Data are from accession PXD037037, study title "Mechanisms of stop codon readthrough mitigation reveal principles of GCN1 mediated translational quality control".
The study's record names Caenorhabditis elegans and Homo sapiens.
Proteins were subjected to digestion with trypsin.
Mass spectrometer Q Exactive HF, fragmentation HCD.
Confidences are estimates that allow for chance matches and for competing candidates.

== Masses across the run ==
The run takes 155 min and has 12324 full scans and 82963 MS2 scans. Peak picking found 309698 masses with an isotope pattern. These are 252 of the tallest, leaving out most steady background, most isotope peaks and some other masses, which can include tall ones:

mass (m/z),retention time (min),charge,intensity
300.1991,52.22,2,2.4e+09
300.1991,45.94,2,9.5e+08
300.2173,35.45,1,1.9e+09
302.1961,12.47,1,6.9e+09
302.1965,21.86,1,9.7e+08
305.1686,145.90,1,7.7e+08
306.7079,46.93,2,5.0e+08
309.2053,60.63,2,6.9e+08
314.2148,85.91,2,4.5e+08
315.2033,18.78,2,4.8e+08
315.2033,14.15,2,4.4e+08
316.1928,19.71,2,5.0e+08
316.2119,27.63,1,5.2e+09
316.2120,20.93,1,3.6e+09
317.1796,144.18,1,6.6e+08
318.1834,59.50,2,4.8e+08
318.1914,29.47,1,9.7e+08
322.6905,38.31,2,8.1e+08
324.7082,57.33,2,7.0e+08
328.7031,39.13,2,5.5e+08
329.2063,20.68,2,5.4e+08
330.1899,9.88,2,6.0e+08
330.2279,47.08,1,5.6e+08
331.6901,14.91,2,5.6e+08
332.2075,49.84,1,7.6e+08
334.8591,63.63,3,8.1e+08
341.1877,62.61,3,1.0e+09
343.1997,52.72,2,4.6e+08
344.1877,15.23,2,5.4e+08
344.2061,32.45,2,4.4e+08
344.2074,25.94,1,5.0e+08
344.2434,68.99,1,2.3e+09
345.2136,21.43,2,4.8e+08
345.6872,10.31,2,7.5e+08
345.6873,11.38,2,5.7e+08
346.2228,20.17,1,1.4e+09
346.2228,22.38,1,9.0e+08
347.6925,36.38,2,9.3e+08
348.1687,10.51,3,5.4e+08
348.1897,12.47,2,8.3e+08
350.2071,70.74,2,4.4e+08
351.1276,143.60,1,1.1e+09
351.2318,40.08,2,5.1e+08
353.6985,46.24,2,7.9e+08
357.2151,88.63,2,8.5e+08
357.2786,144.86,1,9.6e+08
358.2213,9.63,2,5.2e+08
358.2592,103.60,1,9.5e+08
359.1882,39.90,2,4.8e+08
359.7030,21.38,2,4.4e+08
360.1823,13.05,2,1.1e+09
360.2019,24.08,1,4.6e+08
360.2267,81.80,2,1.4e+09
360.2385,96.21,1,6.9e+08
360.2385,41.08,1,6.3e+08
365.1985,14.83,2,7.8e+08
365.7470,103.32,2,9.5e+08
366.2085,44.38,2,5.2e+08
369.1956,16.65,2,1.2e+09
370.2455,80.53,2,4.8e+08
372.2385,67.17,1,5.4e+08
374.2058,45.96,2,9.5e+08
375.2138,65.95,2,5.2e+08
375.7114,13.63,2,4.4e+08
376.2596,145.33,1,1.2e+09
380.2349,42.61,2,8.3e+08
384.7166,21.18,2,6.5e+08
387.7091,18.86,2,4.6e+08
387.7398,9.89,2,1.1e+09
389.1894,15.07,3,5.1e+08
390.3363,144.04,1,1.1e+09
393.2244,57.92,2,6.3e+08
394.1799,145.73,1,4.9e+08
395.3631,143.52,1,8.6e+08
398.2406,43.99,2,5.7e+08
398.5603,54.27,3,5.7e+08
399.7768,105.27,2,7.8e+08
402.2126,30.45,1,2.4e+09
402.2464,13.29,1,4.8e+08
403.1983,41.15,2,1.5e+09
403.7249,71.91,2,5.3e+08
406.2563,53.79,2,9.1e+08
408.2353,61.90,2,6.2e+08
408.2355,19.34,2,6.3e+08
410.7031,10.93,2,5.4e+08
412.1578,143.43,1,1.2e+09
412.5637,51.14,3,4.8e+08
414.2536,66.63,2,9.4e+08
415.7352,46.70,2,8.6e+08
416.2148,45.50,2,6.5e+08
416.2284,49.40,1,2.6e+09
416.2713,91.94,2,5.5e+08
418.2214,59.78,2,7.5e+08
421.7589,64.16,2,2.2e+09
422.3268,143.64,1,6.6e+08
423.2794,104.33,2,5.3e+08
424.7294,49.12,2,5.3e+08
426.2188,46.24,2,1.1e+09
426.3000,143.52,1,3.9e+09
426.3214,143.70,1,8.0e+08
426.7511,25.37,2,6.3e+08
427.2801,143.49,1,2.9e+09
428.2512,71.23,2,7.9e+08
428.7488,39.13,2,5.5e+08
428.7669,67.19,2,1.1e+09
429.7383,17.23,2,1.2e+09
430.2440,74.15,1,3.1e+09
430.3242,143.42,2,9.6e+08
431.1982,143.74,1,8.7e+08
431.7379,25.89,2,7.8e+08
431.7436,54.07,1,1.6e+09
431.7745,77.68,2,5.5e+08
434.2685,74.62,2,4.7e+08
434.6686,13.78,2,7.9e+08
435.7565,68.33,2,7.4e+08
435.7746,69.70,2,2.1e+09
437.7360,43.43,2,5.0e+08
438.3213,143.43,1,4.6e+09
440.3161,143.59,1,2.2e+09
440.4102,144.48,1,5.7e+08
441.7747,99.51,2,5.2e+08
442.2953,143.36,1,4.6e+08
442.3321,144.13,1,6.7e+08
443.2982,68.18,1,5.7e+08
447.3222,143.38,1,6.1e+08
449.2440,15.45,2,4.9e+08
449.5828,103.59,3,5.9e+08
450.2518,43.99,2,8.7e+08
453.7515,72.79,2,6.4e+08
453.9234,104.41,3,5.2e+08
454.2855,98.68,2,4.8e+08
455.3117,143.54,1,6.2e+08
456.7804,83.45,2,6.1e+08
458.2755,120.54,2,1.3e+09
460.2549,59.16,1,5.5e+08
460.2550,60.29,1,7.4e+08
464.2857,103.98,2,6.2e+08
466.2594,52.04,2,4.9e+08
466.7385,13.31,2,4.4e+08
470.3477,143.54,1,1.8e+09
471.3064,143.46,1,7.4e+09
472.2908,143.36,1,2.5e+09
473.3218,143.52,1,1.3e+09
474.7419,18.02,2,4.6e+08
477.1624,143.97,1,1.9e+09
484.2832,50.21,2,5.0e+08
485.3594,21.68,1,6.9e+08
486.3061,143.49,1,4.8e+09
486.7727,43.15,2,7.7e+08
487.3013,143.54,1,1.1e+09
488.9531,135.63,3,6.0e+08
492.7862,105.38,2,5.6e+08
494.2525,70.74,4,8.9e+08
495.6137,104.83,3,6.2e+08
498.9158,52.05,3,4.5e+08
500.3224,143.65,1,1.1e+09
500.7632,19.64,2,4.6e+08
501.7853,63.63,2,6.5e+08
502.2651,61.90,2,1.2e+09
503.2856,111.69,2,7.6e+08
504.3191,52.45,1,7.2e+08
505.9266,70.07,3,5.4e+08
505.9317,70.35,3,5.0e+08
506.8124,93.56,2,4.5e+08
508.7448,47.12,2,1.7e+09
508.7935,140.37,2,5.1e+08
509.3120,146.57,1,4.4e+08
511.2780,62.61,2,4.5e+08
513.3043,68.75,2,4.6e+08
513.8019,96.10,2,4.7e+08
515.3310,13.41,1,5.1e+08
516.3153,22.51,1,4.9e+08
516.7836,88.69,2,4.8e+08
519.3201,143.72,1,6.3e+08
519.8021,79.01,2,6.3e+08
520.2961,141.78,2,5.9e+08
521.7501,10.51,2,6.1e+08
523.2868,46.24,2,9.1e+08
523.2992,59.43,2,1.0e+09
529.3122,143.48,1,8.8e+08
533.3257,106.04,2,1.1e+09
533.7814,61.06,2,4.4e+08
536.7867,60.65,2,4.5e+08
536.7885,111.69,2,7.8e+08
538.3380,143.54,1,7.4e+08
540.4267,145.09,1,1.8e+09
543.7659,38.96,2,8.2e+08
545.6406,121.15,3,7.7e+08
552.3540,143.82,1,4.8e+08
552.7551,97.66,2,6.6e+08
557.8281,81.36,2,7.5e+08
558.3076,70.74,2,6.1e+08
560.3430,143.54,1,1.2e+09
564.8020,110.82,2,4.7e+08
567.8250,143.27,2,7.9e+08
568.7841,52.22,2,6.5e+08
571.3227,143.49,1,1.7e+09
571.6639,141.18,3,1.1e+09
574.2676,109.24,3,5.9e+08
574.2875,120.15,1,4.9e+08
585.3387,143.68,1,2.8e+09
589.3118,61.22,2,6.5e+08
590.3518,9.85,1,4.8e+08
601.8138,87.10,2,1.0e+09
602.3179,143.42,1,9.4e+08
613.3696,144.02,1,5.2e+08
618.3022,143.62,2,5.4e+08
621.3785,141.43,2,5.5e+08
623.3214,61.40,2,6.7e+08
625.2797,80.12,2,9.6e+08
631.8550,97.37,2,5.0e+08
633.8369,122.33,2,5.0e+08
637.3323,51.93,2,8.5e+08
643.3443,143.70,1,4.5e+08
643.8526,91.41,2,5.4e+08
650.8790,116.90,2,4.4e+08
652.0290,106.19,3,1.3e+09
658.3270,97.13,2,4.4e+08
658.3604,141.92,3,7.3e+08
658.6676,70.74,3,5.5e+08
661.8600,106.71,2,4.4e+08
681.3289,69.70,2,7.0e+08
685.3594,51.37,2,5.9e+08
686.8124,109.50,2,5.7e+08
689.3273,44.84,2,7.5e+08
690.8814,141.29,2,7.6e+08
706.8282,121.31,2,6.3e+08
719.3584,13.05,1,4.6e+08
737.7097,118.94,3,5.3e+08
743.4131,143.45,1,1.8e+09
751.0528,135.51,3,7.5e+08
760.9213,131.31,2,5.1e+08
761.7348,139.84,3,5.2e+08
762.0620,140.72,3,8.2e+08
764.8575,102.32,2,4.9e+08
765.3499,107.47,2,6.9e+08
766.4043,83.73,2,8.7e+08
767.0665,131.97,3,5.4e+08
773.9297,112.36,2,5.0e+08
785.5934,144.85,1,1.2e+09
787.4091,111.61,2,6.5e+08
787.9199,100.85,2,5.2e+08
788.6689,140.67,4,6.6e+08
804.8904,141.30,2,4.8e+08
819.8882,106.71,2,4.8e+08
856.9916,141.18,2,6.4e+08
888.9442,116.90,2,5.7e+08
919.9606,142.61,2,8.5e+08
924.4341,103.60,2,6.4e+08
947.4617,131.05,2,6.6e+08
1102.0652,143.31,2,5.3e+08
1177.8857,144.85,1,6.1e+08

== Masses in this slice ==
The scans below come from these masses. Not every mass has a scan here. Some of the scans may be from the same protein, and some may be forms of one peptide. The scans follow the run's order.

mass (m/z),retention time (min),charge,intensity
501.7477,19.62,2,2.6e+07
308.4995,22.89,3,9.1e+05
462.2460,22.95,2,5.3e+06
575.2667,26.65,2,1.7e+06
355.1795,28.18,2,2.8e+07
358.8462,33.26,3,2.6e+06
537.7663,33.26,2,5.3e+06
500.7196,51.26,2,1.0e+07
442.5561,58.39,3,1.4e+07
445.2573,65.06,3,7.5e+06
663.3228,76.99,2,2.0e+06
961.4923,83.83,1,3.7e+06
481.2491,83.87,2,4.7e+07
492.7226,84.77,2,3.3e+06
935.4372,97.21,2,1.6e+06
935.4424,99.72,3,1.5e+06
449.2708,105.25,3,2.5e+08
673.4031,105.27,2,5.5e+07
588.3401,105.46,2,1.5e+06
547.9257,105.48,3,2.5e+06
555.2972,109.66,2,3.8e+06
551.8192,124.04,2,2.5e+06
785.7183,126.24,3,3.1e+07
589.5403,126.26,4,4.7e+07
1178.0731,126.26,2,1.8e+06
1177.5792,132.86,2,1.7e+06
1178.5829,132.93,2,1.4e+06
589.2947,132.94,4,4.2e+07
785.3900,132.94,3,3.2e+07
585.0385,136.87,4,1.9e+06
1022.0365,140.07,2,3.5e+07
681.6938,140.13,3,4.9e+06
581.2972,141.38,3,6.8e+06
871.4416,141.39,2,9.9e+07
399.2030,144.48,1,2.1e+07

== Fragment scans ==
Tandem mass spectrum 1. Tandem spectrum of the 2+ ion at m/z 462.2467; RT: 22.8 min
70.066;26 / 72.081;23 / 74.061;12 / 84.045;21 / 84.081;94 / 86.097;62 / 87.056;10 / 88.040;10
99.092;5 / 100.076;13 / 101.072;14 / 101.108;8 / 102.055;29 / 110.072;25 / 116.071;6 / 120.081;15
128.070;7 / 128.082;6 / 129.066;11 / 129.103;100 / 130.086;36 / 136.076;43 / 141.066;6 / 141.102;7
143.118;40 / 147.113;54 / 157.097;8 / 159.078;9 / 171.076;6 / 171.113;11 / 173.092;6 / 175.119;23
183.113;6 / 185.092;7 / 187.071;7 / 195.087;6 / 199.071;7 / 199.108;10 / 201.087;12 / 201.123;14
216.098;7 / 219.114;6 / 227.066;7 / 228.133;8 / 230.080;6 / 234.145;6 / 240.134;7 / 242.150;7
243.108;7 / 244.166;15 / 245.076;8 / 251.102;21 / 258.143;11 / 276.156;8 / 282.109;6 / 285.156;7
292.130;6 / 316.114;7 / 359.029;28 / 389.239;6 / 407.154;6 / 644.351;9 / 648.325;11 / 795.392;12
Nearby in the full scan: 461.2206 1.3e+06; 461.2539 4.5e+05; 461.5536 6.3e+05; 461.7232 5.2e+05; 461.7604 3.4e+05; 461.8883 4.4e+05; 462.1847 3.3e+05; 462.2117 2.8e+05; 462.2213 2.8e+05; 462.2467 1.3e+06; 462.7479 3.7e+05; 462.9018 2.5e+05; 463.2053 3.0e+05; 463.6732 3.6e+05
Peak labels: 147.11 (y1), 276.16 (y2), 389.24 (y3), 795.39 (y7), 648.33 (b6), 129.10 (y1-H2O), 130.09 (y1-NH3), 258.14 (y2-H2O), 101.11 (a1), 292.13 (internal FSG), 407.15 (internal FSGD), 84.05 (immonium E-H2O), 84.08 (immonium K-NH3), 86.10 (immonium L/I), 88.04 (immonium D), 102.06 (immonium E), 120.08 (immonium F)
Best candidate: KFSGDLEK
ID confidence: 0.98
Runners-up: none in contention
Protein: Annexin (nex-1, G5EEA8)

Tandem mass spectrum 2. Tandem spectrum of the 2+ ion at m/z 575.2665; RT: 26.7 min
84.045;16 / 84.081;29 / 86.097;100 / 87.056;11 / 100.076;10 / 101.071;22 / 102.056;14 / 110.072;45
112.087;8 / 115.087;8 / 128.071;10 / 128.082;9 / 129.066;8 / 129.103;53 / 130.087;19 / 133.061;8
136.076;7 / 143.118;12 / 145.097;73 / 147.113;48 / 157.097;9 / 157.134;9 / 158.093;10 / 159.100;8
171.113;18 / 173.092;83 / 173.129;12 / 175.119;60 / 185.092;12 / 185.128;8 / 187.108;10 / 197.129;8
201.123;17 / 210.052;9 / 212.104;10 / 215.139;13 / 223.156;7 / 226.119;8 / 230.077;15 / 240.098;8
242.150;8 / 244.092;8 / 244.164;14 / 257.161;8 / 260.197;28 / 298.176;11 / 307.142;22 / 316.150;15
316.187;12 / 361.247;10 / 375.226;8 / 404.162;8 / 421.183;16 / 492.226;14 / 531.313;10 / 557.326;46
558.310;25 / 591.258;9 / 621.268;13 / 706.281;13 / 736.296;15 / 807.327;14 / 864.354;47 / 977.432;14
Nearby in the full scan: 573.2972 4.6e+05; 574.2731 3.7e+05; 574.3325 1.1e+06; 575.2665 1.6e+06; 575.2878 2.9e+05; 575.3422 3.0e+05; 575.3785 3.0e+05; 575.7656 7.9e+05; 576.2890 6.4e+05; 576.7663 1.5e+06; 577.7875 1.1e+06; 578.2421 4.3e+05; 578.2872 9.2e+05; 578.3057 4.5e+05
Peak labels: 147.11 (y1), 307.14 (y2), 421.18 (y3), 492.23 (y4), 621.27 (y5), 736.30 (y6), 807.33 (y7), 404.16 (y7++), 864.35 (y8), 977.43 (y9), 173.09 (b2), 129.10 (y1-H2O), 130.09 (y1-NH3), 145.10 (a2), 242.15 (internal ALG), 244.09 (internal GAD), 84.05 (immonium E-H2O), 84.08 (immonium K-NH3), 86.10 (immonium L/I), 87.06 (immonium N), 102.06 (immonium E)
Best candidate: TALGADEANC[+57.0215]K
ID confidence: 0.99
Runners-up: none in contention
Protein: CARMIL pleckstrin homology domain-containing protein (crml-1, Q21301)

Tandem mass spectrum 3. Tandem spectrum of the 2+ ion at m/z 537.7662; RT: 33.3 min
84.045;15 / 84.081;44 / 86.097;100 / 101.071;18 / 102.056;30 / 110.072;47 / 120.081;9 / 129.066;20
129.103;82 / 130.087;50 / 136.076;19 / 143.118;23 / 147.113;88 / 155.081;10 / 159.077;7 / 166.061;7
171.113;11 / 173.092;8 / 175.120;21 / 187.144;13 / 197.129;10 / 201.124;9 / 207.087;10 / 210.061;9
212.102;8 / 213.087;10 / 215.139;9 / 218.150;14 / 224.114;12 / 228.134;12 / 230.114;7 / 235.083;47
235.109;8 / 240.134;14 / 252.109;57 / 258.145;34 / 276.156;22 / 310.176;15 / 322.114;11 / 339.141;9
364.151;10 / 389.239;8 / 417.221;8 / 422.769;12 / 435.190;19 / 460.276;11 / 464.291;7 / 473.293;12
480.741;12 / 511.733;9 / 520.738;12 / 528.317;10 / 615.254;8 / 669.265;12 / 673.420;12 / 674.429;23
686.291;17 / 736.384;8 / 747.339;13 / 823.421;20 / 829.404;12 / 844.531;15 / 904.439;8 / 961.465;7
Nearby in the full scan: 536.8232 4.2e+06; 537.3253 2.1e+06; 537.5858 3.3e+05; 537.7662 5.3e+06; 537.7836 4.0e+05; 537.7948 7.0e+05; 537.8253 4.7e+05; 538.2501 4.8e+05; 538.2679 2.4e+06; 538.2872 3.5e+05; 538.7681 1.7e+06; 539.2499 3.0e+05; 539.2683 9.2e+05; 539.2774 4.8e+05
Peak labels: 147.11 (y1), 276.16 (y2), 389.24 (y3), 460.28 (y4), 736.38 (y6), 823.42 (y7), 480.74 (y8++), 252.11 (b2), 339.14 (b3), 615.25 (b5), 686.29 (b6), 129.10 (y1-H2O), 130.09 (y1-NH3), 258.15 (y2-H2O), 235.08 (b2-NH3), 322.11 (b3-NH3), 669.27 (b6-NH3), 224.11 (a2), 235.11 (internal SF), 364.15 (internal SFE), 435.19 (internal SFEA), 84.05 (immonium E-H2O), 84.08 (immonium K-NH3), 86.10 (immonium L/I), 102.06 (immonium E), 110.07 (immonium H), 120.08 (immonium F)
Best candidate: NHSFEAIEK
ID confidence: 0.99
Runners-up: none in contention
Protein: CCHC-type domain-containing protein (CELE_F07E5.5, P91223)

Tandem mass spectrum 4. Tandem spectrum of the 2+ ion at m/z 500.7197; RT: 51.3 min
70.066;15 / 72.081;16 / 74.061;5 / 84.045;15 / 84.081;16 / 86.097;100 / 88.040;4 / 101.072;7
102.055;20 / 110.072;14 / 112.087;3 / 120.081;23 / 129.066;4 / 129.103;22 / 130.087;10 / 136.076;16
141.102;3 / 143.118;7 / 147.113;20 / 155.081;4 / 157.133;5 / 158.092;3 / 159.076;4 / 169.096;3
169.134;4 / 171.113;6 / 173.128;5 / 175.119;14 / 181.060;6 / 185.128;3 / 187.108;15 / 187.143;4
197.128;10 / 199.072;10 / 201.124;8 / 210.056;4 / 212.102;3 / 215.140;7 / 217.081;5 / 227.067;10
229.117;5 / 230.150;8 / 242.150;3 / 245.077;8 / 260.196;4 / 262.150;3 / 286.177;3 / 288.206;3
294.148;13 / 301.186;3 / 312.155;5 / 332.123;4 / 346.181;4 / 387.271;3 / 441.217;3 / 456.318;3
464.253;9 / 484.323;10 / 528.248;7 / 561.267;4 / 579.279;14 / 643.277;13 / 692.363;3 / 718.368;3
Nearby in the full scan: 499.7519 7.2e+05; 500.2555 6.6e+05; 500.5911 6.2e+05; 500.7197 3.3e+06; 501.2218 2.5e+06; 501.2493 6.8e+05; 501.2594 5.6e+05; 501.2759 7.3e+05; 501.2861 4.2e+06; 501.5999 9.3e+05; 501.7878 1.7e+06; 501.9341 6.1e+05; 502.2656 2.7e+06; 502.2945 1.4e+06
Peak labels: 147.11 (y1), 294.15 (y2), 441.22 (y3), 528.25 (y4), 643.28 (y5), 245.08 (b2), 129.10 (y1-H2O), 130.09 (y1-NH3), 230.15 (y2-CH4SO), 464.25 (y4-CH4SO), 579.28 (y5-CH4SO), 692.36 (y6-CH4SO), 227.07 (b2-H2O), 102.06 (a1), 217.08 (a2), 84.05 (immonium E-H2O), 84.08 (immonium K-NH3), 86.10 (immonium L/I), 88.04 (immonium D), 120.08 (immonium F)
Best candidate: EDIDSFM[+15.9949]K
ID confidence: 0.99
Runners-up: none in contention
Protein: J domain-containing protein (dnj-23, Q22751)

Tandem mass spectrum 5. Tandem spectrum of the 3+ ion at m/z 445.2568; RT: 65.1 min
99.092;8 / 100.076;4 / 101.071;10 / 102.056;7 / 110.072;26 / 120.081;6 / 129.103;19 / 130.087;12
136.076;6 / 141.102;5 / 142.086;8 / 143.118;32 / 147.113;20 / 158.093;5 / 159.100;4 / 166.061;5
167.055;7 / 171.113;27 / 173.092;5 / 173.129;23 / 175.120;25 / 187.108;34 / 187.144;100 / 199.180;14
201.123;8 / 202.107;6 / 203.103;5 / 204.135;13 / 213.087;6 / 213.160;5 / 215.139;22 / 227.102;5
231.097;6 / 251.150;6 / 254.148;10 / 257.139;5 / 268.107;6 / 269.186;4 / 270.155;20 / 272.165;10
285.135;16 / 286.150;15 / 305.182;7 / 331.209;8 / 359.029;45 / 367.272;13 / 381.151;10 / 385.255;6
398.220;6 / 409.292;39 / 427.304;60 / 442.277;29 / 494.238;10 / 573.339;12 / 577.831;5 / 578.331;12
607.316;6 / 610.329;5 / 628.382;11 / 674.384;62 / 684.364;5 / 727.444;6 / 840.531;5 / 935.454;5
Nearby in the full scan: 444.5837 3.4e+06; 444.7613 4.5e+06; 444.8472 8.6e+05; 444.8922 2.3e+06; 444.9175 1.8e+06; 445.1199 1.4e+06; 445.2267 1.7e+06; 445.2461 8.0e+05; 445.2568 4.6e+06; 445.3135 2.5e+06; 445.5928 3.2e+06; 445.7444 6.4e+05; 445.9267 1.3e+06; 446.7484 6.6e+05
Peak labels: 175.12 (y1), 385.26 (y3), 442.28 (y4), 628.38 (y5), 727.44 (y6), 840.53 (y7), 381.15 (b3), 494.24 (b4), 607.32 (b5), 158.09 (y1-NH3), 102.06 (immonium E), 110.07 (immonium H)
Best candidate: NEHLIVK[+58.0055]GPIR
ID confidence: 0.40
Runners-up: none in contention
Protein: Small ribosomal subunit protein uS10 (rps-20, Q8WQA8), if the peptide is right

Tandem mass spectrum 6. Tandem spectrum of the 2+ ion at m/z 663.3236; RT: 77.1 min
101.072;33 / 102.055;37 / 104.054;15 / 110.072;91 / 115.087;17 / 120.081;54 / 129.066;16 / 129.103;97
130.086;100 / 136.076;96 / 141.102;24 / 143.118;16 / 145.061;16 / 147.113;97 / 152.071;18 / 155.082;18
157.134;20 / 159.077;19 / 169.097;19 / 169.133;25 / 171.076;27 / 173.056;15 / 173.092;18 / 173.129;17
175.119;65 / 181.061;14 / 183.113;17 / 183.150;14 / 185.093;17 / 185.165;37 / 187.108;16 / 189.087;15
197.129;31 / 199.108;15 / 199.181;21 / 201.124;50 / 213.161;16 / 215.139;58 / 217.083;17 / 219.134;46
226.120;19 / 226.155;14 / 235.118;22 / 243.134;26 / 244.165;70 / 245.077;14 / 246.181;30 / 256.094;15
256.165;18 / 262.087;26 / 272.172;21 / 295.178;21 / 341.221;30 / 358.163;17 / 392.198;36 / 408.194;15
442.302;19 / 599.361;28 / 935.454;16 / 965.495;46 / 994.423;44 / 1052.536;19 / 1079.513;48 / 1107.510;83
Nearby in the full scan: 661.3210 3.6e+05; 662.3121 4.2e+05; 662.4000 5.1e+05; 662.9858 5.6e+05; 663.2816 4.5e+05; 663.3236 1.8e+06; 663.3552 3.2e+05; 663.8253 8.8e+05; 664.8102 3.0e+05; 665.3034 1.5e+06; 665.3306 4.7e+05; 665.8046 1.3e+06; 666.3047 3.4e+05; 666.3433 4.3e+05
Peak labels: 219.13 (y2), 965.50 (y9), 1052.54 (y10), 173.06 (b2), 994.42 (b10), 1107.51 (b11), 201.12 (y2-H2O), 256.09 (b3-H2O), 145.06 (a2), 1079.51 (a11), 136.08 (immonium Y)
Best candidate: GDTSGAYRDALLS
ID confidence: 0.80
Runners-up: none in contention
Protein: Annexin (nex-1, G5EEA8), if the peptide is right

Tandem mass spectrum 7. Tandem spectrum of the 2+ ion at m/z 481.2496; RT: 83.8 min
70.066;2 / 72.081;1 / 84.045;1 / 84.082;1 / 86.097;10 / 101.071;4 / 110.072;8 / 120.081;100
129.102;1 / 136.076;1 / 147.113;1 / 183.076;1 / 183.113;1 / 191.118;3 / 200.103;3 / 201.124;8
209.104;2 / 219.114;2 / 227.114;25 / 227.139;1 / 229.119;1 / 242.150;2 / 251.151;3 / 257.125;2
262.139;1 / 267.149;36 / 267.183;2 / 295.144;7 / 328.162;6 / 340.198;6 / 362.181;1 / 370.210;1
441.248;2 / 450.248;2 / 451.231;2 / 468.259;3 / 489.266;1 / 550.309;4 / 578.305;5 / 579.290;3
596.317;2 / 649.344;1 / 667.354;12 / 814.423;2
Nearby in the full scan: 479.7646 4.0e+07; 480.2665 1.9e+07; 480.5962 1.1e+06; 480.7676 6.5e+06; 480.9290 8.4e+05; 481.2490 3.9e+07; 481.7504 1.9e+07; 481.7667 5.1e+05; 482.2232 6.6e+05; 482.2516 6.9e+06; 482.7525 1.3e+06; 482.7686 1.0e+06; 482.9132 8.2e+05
Peak labels: 227.11 (y2), 340.20 (y3), 468.26 (y4), 596.32 (y5), 667.35 (y6), 814.42 (y7), 295.14 (b2), 209.10 (y2-H2O), 450.25 (y4-H2O), 451.23 (y4-NH3), 579.29 (y5-NH3), 267.15 (a2), 191.12 (internal FA-CO), 200.10 (internal AQ), 219.11 (internal FA), 242.15 (internal QL), 251.15 (internal LH), 257.13 (internal QQ), 328.16 (internal AQQ), 370.21 (internal QQL), 441.25 (internal AQQL), 84.05 (immonium Q-NH3), 86.10 (immonium L/I), 101.07 (immonium Q), 110.07 (immonium H), 120.08 (immonium F)
Best candidate: FFAQQLHA
ID confidence: 0.99
Runners-up: none in contention
Protein: Annexin (nex-1, G5EEA8)

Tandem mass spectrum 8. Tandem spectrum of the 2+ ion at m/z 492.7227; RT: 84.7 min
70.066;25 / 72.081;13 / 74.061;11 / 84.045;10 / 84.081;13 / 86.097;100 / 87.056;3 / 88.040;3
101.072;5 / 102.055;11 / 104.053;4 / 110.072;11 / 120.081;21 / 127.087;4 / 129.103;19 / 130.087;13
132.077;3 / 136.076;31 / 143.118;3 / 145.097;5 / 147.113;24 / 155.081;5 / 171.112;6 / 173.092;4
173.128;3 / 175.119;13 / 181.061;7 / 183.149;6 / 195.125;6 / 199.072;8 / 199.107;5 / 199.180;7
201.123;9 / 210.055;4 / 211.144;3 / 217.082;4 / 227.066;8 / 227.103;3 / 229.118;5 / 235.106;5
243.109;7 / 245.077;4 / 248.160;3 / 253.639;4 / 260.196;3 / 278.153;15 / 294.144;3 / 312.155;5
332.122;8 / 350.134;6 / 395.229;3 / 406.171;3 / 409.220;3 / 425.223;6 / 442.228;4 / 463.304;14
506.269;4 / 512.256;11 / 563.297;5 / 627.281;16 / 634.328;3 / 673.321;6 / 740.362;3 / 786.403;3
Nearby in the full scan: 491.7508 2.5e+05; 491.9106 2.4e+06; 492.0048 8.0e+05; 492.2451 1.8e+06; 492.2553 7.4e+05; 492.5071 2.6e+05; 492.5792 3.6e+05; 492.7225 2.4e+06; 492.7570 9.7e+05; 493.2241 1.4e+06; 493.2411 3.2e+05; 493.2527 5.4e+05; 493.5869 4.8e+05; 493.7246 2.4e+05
Relative to scan 4, the neutral mass is about 15.99 Da lighter. Shared peaks include that scan's b2 and y1. Shifted by that mass: scan 4's y2 to 278.15, y3 to 425.22, y4 to 512.26, y5 to 627.28.
Peak labels: 147.11 (y1), 278.15 (y2), 425.22 (y3), 512.26 (y4), 627.28 (y5), 740.36 (y6), 245.08 (b2), 129.10 (y1-H2O), 130.09 (y1-NH3), 227.07 (b2-H2O), 102.06 (a1), 217.08 (a2), 201.12 (internal DI-CO), 229.12 (internal DI), 235.11 (internal SF), 332.12 (internal DSF-H2O), 350.13 (internal DSF), 84.05 (immonium E-H2O), 84.08 (immonium K-NH3), 86.10 (immonium L/I), 88.04 (immonium D), 104.05 (immonium M), 120.08 (immonium F)
Best candidate: EDIDSFMK
ID confidence: 0.99
Runners-up: none in contention
Protein: J domain-containing protein (dnj-23, Q22751)

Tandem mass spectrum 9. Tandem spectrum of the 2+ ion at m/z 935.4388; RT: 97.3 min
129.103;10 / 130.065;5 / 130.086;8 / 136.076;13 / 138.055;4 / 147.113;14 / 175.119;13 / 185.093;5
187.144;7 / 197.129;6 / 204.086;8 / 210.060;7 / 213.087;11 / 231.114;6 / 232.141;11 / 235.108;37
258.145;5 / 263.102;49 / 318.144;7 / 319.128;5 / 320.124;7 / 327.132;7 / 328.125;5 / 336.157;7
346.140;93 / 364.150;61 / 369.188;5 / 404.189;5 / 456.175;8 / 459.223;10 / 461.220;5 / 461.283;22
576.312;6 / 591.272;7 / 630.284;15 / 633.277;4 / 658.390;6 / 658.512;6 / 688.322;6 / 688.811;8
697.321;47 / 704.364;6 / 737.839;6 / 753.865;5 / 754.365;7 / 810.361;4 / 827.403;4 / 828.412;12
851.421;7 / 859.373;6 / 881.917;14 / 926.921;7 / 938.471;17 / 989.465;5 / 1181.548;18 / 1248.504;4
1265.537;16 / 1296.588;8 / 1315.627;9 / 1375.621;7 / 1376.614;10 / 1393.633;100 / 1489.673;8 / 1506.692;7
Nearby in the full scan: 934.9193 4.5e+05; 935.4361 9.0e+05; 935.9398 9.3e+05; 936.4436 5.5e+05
Peak labels: 147.11 (y1), 461.28 (y4), 576.31 (y5), 704.36 (y6), 851.42 (y7), 938.47 (y8), 1181.55 (y10), 591.27 (y10++), 1296.59 (y11), 1393.63 (y12), 697.32 (y12++), 1506.69 (y13), 753.87 (y13++), 263.10 (b2), 364.15 (b3), 129.10 (y1-H2O), 130.09 (y1-NH3), 461.22 (y8-NH3++), 1375.62 (y12-H2O), 1376.61 (y12-NH3), 688.32 (y12-H2O++), 688.81 (y12-NH3++), 1489.67 (y13-NH3), 346.14 (b3-H2O), 459.22 (b4-H2O), 235.11 (a2), 336.16 (a3), 926.92 (precursor-NH3++), 185.09 (internal PD-CO), 213.09 (internal PD), 327.13 (internal PDN), 456.18 (internal PDNE), 754.37 (y13++ isotope)
Best candidate: DFTLPDNESFQDTGRK
ID confidence: 0.99
Runners-up: none in contention
Protein: RRM domain-containing protein (hrpl-1, Q95QR5)

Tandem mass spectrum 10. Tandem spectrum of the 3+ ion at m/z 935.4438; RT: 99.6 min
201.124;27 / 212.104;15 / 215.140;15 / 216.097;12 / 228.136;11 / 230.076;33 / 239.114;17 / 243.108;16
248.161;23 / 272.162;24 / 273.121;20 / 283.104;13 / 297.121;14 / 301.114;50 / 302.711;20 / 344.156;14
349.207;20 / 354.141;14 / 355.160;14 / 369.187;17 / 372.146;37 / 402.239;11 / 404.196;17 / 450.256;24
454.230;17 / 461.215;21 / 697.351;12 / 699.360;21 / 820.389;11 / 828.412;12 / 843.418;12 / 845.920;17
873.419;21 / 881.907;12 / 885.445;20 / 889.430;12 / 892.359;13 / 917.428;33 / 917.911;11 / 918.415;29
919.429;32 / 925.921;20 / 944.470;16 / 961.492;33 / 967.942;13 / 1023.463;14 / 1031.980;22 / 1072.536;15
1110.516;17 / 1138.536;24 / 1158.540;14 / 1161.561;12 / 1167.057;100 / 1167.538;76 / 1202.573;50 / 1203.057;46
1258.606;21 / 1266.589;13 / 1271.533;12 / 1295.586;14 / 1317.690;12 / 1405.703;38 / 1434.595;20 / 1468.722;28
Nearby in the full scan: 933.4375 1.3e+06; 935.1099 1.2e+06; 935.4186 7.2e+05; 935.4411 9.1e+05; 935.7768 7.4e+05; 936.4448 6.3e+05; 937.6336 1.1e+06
Peak labels: 248.16 (y2), 349.21 (y3), 450.26 (y4), 961.49 (y8), 845.92 (y14++), 967.94 (y16++), 1031.98 (y17++), 1138.54 (y20++), 1167.06 (y21++), 1202.57 (y22++), 1266.59 (y24++), 944.47 (y8-NH3), 1023.46 (y17-NH3++), 1158.54 (y21-NH3++), 230.08 (internal N[+0.9840]GG), 243.11 (internal AGGG), 301.11 (internal N[+0.9840]GGA)
Best candidate: VN[+0.9840]GGAAGGGVQEDEEDRVTPWEVTTTK with an M+1 precursor
ID confidence: 0.85
Runners-up: none in contention
Protein: Tryptophan--tRNA ligase, cytoplasmic (wars-1, G5EDY2)

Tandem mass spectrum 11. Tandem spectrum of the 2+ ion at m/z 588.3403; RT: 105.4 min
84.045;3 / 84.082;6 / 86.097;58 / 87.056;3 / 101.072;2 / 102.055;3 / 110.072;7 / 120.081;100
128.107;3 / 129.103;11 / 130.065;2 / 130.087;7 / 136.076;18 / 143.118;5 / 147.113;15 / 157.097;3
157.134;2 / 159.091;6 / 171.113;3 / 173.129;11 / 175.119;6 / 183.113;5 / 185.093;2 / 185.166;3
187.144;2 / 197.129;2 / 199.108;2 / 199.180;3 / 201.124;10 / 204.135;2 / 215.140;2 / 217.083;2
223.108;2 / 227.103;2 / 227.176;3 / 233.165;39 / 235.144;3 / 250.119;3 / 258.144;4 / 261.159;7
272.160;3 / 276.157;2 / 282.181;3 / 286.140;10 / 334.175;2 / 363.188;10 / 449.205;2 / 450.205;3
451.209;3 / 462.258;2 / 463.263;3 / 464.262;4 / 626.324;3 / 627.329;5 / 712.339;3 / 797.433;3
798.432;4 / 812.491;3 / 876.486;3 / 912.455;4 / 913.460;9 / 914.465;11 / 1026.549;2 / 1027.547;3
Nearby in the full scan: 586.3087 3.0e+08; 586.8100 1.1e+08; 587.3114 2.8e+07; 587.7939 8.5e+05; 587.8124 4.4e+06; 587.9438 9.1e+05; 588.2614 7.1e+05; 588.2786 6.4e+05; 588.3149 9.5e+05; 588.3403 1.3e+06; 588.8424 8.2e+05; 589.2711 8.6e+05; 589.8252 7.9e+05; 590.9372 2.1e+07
Peak labels: 147.11 (y1), 876.49 (y8), 201.12 (b2), 129.10 (y1-H2O), 130.09 (y1-NH3), 812.49 (y8-CH4SO), 183.11 (b2-H2O), 282.18 (b3-H2O), 173.13 (a2), 272.16 (internal TVA), 286.14 (internal VAD), 84.08 (immonium K-NH3), 86.10 (immonium L/I)
Best candidate: VTVADAM[+15.9949]LLVK
ID confidence: 0.90
Runners-up: none in contention
Protein: CCHC-type domain-containing protein (CELE_F07E5.5, P91223)

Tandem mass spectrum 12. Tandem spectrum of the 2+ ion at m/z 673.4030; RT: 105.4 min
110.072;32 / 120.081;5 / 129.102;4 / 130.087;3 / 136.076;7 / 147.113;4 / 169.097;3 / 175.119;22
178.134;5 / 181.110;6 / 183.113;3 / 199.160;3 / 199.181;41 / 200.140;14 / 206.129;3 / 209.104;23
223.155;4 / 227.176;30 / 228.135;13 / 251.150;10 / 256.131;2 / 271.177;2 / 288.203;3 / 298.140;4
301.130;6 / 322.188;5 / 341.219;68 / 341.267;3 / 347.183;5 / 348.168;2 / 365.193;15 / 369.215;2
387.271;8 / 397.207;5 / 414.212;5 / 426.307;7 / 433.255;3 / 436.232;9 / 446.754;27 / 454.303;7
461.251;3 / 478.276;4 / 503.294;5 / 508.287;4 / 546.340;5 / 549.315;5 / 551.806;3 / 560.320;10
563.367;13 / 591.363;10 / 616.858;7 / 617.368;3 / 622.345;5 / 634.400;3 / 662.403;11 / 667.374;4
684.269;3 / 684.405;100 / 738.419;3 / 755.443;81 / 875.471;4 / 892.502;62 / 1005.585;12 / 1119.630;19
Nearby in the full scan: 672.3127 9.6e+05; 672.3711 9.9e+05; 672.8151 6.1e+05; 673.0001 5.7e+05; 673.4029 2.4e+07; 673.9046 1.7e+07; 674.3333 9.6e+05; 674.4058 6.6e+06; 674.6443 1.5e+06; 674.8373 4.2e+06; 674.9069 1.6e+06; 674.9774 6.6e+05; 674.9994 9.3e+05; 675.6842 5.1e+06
Peak labels: 175.12 (y1), 288.20 (y2), 387.27 (y3), 684.41 (y6), 755.44 (y7), 892.50 (y8), 446.75 (y8++), 1005.59 (y9), 503.29 (y9++), 1119.63 (y10), 560.32 (y10++), 616.86 (y11++), 227.18 (b2), 341.22 (b3), 454.30 (b4), 591.36 (b5), 662.40 (b6), 271.18 (y2-NH3), 667.37 (y6-NH3), 738.42 (y7-NH3), 369.22 (y7-H2O++), 875.47 (y8-NH3), 551.81 (y10-NH3++), 199.18 (a2), 426.31 (a4), 563.37 (a5), 634.40 (a6), 169.10 (internal AP), 181.11 (internal HA-CO), 200.14 (internal IN-CO), 209.10 (internal HA), 223.16 (internal LH-CO), 228.14 (internal IN), 251.15 (internal LH), 298.14 (internal PAE), 322.19 (internal LHA), 365.19 (internal NLH), 397.21 (internal PAEV), 436.23 (internal NLHA), 478.28 (internal INLH), 110.07 (immonium H)
Best candidate: LINLHAPAEVLR
ID confidence: 0.99
Runners-up: none in contention
Protein: Small ribosomal subunit protein uS10 (rps-20, Q8WQA8)

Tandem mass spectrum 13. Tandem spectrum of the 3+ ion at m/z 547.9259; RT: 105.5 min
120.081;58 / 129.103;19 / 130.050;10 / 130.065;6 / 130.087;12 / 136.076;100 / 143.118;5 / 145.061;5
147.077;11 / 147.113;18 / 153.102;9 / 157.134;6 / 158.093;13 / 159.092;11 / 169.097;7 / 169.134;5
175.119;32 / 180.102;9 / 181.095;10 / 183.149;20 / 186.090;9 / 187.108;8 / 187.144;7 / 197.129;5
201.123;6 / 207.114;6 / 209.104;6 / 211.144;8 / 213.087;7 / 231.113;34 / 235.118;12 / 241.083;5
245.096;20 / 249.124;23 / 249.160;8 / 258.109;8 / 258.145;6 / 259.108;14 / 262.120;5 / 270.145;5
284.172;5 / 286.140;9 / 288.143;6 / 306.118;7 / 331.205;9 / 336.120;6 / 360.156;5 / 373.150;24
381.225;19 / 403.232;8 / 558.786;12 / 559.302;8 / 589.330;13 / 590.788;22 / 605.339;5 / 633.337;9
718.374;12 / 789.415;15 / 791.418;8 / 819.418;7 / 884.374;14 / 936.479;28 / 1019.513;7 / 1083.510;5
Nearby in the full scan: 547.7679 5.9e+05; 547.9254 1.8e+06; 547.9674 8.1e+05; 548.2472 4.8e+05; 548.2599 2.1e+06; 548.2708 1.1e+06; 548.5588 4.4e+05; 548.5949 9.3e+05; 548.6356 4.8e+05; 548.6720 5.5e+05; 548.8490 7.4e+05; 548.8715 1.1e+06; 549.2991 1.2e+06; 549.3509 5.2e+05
Peak labels: 175.12 (y1), 403.23 (y3), 589.33 (y4), 718.37 (y5), 789.42 (y6), 936.48 (y7), 1083.51 (y8), 590.79 (y9++), 158.09 (y1-NH3), 1019.51 (y8-CH4SO), 558.79 (y9-CH4SO++), 259.11 (b2-H2O), 373.15 (b3-H2O), 249.12 (a2), 120.08 (immonium F)
Best candidate: EFNAPM[+15.9949]FAEK[+58.0055]IDR
ID confidence: 0.70
Runners-up: none in contention
Protein: Annexin (nex-1, G5EEA8), if the peptide is right

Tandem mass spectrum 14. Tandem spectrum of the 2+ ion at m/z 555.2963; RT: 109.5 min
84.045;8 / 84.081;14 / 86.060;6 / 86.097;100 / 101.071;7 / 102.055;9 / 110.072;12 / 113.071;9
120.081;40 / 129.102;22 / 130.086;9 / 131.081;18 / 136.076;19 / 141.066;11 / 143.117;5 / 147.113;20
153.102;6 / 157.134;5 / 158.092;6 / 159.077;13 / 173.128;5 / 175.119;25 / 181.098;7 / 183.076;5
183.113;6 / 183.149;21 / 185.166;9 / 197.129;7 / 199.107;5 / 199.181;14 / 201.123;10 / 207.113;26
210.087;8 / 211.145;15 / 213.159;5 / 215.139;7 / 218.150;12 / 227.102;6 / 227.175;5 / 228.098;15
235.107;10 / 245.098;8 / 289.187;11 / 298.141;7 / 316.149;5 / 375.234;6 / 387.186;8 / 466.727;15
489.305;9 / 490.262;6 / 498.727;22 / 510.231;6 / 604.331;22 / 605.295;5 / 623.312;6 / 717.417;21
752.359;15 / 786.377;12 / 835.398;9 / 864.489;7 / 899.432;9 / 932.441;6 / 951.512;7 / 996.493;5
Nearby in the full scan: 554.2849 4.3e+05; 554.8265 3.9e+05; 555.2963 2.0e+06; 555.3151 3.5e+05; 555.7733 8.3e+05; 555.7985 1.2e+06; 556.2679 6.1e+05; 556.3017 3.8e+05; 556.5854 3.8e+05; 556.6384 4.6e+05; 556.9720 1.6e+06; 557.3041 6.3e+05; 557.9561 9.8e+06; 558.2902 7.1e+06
Peak labels: 147.11 (y1), 218.15 (y2), 289.19 (y3), 489.31 (y5), 604.33 (y6), 717.42 (y7), 864.49 (y8), 951.51 (y9), 159.08 (b2), 129.10 (y1-H2O), 130.09 (y1-NH3), 201.12 (y2-NH3), 141.07 (b2-H2O), 228.10 (b3-H2O), 131.08 (a2), 207.11 (internal SF-CO), 235.11 (internal SF), 298.14 (internal LDS-H2O), 316.15 (internal LDS), 387.19 (internal DSLA), 84.08 (immonium K-NH3), 86.10 (immonium L/I), 120.08 (immonium F)
Best candidate: GTSFLDSLAAK
ID confidence: 0.99
Runners-up: none in contention
Protein: J domain-containing protein (dnj-23, Q22751)

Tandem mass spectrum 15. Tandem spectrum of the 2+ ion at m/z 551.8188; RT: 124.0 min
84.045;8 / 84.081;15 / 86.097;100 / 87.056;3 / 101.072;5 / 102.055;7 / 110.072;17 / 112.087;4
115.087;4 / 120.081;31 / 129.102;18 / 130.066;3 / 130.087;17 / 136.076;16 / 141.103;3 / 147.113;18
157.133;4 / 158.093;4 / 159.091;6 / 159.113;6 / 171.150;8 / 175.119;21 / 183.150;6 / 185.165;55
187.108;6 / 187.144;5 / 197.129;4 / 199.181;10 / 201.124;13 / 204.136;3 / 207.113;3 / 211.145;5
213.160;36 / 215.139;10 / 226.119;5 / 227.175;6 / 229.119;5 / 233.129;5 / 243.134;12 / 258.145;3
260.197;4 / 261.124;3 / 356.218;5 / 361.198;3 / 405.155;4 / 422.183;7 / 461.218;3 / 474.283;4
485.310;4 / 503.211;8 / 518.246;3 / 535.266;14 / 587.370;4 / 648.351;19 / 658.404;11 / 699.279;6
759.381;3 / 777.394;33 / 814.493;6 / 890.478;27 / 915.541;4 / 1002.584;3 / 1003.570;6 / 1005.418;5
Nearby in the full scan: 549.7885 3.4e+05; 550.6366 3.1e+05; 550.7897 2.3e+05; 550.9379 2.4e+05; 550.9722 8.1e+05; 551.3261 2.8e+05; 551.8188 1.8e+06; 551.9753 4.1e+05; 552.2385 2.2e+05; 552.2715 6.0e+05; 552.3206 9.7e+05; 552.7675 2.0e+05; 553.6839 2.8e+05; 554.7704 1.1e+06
Peak labels: 175.12 (y1), 422.18 (y3), 535.27 (y4), 648.35 (y5), 777.39 (y6), 890.48 (y7), 1003.57 (y8), 213.16 (b2), 158.09 (y1-NH3), 405.16 (y3-NH3), 759.38 (y6-H2O), 185.17 (a2), 199.18 (internal LI-CO), 215.14 (internal IE-CO), 227.18 (internal LI), 243.13 (internal IE), 356.22 (internal LIE), 84.05 (immonium E-H2O), 86.10 (immonium L/I), 102.06 (immonium E), 112.09 (immonium R-NH3)
Best candidate: VLIEILC[+57.0215]SR
ID confidence: 0.99
Runners-up: none in contention
Protein: Annexin (nex-1, G5EEA8)

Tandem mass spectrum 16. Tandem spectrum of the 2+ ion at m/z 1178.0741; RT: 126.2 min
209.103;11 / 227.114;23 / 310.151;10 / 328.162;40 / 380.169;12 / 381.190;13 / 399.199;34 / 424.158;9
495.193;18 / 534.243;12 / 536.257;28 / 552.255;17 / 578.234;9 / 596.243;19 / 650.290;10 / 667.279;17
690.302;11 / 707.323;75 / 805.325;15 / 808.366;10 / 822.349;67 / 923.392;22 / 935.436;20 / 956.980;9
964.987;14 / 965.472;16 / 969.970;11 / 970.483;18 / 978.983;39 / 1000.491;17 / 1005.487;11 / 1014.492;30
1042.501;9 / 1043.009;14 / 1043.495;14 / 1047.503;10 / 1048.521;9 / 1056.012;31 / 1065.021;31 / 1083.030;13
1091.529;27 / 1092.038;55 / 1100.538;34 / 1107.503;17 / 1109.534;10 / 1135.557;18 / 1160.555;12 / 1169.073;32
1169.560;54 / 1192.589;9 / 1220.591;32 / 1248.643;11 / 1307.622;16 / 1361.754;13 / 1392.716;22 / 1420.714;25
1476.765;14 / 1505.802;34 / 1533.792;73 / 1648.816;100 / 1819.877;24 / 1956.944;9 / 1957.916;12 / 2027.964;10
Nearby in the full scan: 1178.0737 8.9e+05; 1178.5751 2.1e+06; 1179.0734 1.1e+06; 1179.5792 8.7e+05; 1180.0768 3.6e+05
Peak labels: 227.11 (y2), 328.16 (y3), 399.20 (y4), 536.26 (y5), 650.29 (y6), 707.32 (y7), 822.35 (y8), 935.44 (y9), 1048.52 (y10), 1135.56 (y11), 1248.64 (y12), 1092.04 (y21++), 808.37 (b8), 923.39 (b9), 1107.50 (b11), 1220.59 (b12), 1307.62 (b13), 1420.71 (b14), 1533.79 (b15), 1648.82 (b16), 1819.88 (b18), 1956.94 (b19), 978.98 (b19++), 2027.96 (b20), 1014.49 (b20++), 1065.02 (b21++), 1100.54 (b22++), 209.10 (y2-H2O), 310.15 (y3-H2O), 381.19 (y4-H2O), 690.30 (y7-NH3), 805.33 (y8-NH3), 1083.03 (y21-H2O++), 969.97 (b19-H2O++), 1005.49 (b20-H2O++), 1056.01 (b21-H2O++), 1091.53 (b22-H2O++), 1192.59 (a12), 1392.72 (a14), 1505.80 (a15), 1169.07 (precursor-H2O++), 1169.56 (precursor-NH3++), 380.17 (internal GNHA), 424.16 (internal N[+0.9840]GNH)
Best candidate: GDTSGAYRDALLSIIN[+0.9840]GNHATAH
ID confidence: 0.99
Runners-up: none in contention
Protein: Annexin (nex-1, G5EEA8)

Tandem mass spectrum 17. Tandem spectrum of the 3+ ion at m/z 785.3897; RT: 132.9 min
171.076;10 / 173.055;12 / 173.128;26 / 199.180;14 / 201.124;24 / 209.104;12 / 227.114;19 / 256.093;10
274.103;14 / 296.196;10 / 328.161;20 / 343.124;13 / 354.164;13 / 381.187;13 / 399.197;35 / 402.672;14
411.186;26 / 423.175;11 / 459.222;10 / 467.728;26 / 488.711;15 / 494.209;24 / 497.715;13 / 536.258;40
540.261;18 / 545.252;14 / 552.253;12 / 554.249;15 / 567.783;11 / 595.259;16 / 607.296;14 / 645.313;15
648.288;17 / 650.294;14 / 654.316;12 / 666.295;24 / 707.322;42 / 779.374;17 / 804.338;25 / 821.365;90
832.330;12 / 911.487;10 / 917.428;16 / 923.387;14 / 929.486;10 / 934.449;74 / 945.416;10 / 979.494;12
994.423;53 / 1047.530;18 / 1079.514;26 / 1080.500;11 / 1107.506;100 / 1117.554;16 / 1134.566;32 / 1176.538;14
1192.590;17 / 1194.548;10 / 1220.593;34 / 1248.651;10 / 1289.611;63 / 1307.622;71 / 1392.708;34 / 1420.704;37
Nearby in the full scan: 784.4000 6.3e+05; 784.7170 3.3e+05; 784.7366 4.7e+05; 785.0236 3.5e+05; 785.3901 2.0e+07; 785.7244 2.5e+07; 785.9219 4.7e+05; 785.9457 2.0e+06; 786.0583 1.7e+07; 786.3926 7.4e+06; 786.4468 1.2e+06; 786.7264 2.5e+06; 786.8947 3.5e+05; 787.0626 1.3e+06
Relative to scan 16, the neutral mass is about 0.99 Da lighter. Shared peaks include scan 16's b13, b14, y2, y3, y4, y5, y6 and y7. Shifted by that mass: scan 16's y8 to 821.37, y9 to 934.45, y10 to 1047.53, y11 to 1134.57.
Peak labels: 227.11 (y2), 328.16 (y3), 399.20 (y4), 536.26 (y5), 650.29 (y6), 707.32 (y7), 354.16 (y7++), 821.37 (y8), 411.19 (y8++), 934.45 (y9), 467.73 (y9++), 1047.53 (y10), 1134.57 (y11), 567.78 (y11++), 173.06 (b2), 274.10 (b3), 923.39 (b9), 994.42 (b10), 497.72 (b10++), 1107.51 (b11), 1220.59 (b12), 1307.62 (b13), 654.32 (b13++), 1420.70 (b14), 209.10 (y2-H2O), 381.19 (y4-H2O), 804.34 (y8-NH3), 402.67 (y8-NH3++), 917.43 (y9-NH3), 256.09 (b3-H2O), 343.12 (b4-H2O), 488.71 (b10-H2O++), 545.25 (b11-H2O++), 1289.61 (b13-H2O), 645.31 (b13-H2O++), 1079.51 (a11), 1192.59 (a12), 1392.71 (a14), 173.13 (internal LS-CO), 201.12 (internal LS), 423.18 (internal NGNH)
Best candidate: GDTSGAYRDALLSIINGNHATAH
ID confidence: 0.99
Runners-up: none in contention
Protein: Annexin (nex-1, G5EEA8)

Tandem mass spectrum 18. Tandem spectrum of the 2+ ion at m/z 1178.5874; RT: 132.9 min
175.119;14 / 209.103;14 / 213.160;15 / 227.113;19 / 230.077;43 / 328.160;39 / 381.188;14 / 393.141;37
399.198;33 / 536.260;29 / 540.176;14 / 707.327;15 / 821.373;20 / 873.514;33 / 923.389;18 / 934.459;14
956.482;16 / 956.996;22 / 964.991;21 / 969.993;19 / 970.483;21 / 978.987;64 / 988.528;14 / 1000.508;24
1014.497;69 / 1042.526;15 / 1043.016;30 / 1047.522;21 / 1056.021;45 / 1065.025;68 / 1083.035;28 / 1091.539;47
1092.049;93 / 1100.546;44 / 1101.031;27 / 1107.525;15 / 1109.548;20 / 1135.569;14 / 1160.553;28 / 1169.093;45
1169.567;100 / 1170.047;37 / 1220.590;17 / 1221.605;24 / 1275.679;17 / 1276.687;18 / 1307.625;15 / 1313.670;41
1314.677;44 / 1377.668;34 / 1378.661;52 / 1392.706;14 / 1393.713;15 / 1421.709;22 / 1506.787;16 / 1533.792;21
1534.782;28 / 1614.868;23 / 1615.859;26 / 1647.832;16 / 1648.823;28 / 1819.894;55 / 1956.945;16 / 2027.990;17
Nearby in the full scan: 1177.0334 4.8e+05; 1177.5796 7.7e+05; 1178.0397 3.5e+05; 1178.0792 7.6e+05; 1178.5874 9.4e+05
Peak labels: 227.11 (y2), 328.16 (y3), 399.20 (y4), 536.26 (y5), 707.33 (y7), 1135.57 (y11), 1092.05 (y21++), 923.39 (b9), 1107.53 (b11), 1220.59 (b12), 1307.63 (b13), 1533.79 (b15), 1648.82 (b16), 1819.89 (b18), 1956.95 (b19), 978.99 (b19++), 2027.99 (b20), 1014.50 (b20++), 1065.03 (b21++), 1100.55 (b22++), 209.10 (y2-H2O), 381.19 (y4-H2O), 1083.04 (y21-H2O++), 1056.02 (b21-H2O++), 1091.54 (b22-H2O++), 1169.57 (precursor-NH3++)
Best candidate: GDTSGAYRDALLSIIN[+0.9840]GNHATAH with an M+1 precursor
ID confidence: 0.90
Runners-up: none in contention
Protein: Annexin (nex-1, G5EEA8)

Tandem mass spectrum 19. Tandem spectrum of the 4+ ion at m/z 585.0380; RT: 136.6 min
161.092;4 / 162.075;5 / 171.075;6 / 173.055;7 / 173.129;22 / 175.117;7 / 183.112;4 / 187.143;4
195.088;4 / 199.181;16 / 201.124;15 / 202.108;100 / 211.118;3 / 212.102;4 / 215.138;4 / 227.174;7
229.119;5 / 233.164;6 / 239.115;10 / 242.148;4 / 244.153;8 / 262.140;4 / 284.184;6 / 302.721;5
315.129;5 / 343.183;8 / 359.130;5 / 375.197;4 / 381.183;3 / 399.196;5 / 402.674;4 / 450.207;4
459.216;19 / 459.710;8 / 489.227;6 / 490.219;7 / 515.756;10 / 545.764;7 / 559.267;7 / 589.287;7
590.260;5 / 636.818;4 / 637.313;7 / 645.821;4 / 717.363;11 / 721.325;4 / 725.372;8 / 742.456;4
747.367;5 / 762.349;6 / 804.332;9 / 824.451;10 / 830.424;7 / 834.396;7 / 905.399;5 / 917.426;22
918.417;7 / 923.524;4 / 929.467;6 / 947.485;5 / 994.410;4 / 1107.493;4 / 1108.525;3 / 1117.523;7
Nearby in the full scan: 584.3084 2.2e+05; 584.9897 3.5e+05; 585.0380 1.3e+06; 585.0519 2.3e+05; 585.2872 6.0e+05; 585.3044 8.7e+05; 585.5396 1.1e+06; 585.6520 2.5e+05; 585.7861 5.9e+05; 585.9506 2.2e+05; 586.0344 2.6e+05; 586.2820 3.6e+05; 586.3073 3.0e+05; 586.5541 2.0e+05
Peak labels: 399.20 (y4), 804.33 (y8), 402.67 (y8++), 917.43 (y9), 459.22 (y9++), 515.76 (y10++), 1117.52 (y11), 559.27 (y11++), 173.06 (b2), 994.41 (b10), 1107.49 (b11), 381.18 (y4-H2O), 450.21 (y9-H2O++)
Best candidate: GDTSGAYRDALLSIIN[-17.0265]GNHATAH
ID confidence: 0.20
Runners-up: GDTSGAYRDALLSIINGN[-17.0265]HATAH (0.20)
The peaks do not settle the modification site.
Protein: Annexin (nex-1, G5EEA8), if the peptide is right

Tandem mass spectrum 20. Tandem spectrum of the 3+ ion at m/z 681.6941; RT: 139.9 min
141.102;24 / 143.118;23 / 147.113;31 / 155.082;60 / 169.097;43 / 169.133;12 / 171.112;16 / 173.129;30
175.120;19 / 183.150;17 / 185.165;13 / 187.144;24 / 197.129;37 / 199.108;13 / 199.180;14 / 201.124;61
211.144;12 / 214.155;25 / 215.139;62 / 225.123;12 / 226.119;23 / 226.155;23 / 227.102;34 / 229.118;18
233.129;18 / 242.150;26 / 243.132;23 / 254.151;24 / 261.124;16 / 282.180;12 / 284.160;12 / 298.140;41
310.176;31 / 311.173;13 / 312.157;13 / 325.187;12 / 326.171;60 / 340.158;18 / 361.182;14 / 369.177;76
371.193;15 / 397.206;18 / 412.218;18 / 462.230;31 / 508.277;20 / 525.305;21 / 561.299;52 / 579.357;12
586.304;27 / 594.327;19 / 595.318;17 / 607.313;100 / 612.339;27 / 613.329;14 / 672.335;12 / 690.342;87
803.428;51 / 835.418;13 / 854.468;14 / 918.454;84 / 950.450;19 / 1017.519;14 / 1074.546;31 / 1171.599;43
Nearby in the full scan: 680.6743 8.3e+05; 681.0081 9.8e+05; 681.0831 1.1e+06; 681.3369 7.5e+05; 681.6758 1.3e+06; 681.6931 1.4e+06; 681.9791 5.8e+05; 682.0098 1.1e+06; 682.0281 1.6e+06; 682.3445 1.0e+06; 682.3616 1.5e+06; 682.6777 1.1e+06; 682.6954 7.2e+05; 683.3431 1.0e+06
Peak labels: 361.18 (y3), 462.23 (y4), 561.30 (y5), 690.34 (y6), 803.43 (y7), 918.45 (y8), 1017.52 (y9), 1074.55 (y10), 1171.60 (y11), 586.30 (y11++), 242.15 (b2), 672.34 (y6-H2O), 225.12 (b2-NH3), 325.19 (b3-H2O), 326.17 (b3-NH3), 412.22 (b4-H2O), 525.31 (b5-H2O), 612.34 (b6-H2O), 854.47 (b8-H2O), 214.16 (a2), 254.15 (internal PGV), 369.18 (internal PGVD), 397.21 (internal IEPG)
Best candidate: QITSISIEPGVDIEVTRAD
ID confidence: 0.99
Runners-up: none in contention
Protein: Small ribosomal subunit protein uS10 (rps-20, Q8WQA8)

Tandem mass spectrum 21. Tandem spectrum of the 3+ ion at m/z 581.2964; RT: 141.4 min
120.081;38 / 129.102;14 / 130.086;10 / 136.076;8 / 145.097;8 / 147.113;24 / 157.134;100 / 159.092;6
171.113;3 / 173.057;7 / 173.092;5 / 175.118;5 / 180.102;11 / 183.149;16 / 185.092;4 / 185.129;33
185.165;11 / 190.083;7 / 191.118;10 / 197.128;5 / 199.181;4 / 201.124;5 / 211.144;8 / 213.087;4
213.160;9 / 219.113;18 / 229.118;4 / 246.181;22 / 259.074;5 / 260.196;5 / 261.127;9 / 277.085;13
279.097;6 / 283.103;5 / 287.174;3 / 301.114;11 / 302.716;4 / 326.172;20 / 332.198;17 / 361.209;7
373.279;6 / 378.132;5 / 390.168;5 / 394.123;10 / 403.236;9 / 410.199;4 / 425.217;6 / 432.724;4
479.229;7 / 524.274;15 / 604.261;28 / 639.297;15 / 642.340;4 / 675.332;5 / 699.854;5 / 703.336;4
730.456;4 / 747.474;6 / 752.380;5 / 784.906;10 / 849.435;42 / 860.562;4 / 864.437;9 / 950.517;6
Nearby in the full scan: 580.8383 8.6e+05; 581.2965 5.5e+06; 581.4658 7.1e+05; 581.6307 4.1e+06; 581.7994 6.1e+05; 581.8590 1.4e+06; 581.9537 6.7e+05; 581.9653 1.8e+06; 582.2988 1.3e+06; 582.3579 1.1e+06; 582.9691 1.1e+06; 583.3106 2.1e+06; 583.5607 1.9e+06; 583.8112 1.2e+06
Peak labels: 147.11 (y1), 246.18 (y2), 361.21 (y3), 524.27 (y4), 639.30 (y5), 752.38 (y6), 849.44 (y7), 425.22 (y7++), 185.13 (b2), 332.20 (b3), 403.24 (b4), 129.10 (y1-H2O), 130.09 (y1-NH3), 157.13 (a2), 183.15 (internal PL-CO), 191.12 (internal FA-CO), 201.12 (internal LD-CO), 211.14 (internal PL), 219.11 (internal FA), 229.12 (internal LD), 259.07 (internal M[+15.9949]E-H2O), 261.13 (internal LM[+15.9949]), 277.09 (internal M[+15.9949]E), 279.10 (internal DY), 326.17 (internal PLD), 378.13 (internal M[+15.9949]ET), 390.17 (internal LM[+15.9949]E), 394.12 (internal DYD), 479.23 (internal FALM[+15.9949]), 604.26 (internal PLDYD), 120.08 (immonium F), 136.08 (immonium Y)
Best candidate: AIFALM[+15.9949]ETPLDYDVK
ID confidence: 0.99
Runners-up: none in contention
Protein: Annexin (nex-1, G5EEA8)

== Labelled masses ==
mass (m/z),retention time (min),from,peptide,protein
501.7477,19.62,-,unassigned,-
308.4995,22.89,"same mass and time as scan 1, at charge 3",KFSGDLEK,nex-1
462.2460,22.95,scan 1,KFSGDLEK,nex-1
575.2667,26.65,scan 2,TALGADEANC[+57.0215]K,crml-1
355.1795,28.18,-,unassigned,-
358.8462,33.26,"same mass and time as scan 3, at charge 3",NHSFEAIEK,CCHC-type domain-containing protein (P91223)
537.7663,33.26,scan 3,NHSFEAIEK,CCHC-type domain-containing protein (P91223)
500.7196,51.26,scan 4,EDIDSFM[+15.9949]K,dnj-23
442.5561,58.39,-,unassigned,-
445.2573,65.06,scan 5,NEHLIVK[+58.0055]GPIR (only a guess),"rps-20, if the peptide is right"
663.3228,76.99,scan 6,GDTSGAYRDALLS (uncertain),"nex-1, if the peptide is right"
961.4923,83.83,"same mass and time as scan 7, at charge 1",FFAQQLHA,nex-1
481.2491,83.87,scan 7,FFAQQLHA,nex-1
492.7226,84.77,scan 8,EDIDSFMK,dnj-23
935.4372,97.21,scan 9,DFTLPDNESFQDTGRK,hrpl-1
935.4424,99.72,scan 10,VN[+0.9840]GGAAGGGVQEDEEDRVTPWEVTTTK with an M+1 precursor,wars-1
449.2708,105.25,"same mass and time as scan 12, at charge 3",LINLHAPAEVLR,rps-20
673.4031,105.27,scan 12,LINLHAPAEVLR,rps-20
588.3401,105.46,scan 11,VTVADAM[+15.9949]LLVK,CCHC-type domain-containing protein (P91223)
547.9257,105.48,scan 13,EFNAPM[+15.9949]FAEK[+58.0055]IDR (uncertain),"nex-1, if the peptide is right"
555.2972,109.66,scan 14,GTSFLDSLAAK,dnj-23
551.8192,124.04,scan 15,VLIEILC[+57.0215]SR,nex-1
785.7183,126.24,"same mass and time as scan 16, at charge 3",GDTSGAYRDALLSIIN[+0.9840]GNHATAH,nex-1
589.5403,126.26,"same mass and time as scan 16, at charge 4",GDTSGAYRDALLSIIN[+0.9840]GNHATAH,nex-1
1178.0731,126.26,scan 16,GDTSGAYRDALLSIIN[+0.9840]GNHATAH,nex-1
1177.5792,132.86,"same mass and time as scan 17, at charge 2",GDTSGAYRDALLSIINGNHATAH,nex-1
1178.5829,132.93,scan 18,GDTSGAYRDALLSIIN[+0.9840]GNHATAH with an M+1 precursor,nex-1
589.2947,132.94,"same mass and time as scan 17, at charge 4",GDTSGAYRDALLSIINGNHATAH,nex-1
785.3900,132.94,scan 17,GDTSGAYRDALLSIINGNHATAH,nex-1
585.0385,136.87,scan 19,GDTSGAYRDALLSIIN[-17.0265]GNHATAH (only a guess),"nex-1, if the peptide is right"
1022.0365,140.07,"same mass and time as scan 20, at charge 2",QITSISIEPGVDIEVTRAD,rps-20
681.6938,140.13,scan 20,QITSISIEPGVDIEVTRAD,rps-20
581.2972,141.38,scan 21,AIFALM[+15.9949]ETPLDYDVK,nex-1
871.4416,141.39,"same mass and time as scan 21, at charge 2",AIFALM[+15.9949]ETPLDYDVK,nex-1
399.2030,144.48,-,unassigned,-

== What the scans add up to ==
- Scans 1, 7, 15, 16, 17, 18 and 21: 5 peptides of Annexin (nex-1, G5EEA8). These scans cover residues 69-91, 106-114, 248-255 and 300-322 of its 322 residues. Scans 6, 13 and 19 may belong here too.
- Scans 3 and 11: 2 peptides of CCHC-type domain-containing protein (CELE_F07E5.5, P91223). These scans cover residues 108-116 and 199-209 of its 384 residues.
- Scans 4, 8 and 14: 2 peptides of J domain-containing protein (dnj-23, Q22751). These scans cover residues 110-117 and 220-230 of its 242 residues.
- Scans 12 and 20: 2 peptides of Small ribosomal subunit protein uS10 (rps-20, Q8WQA8). These scans cover residues 87-117 of its 117 residues. Scan 5 may belong here too.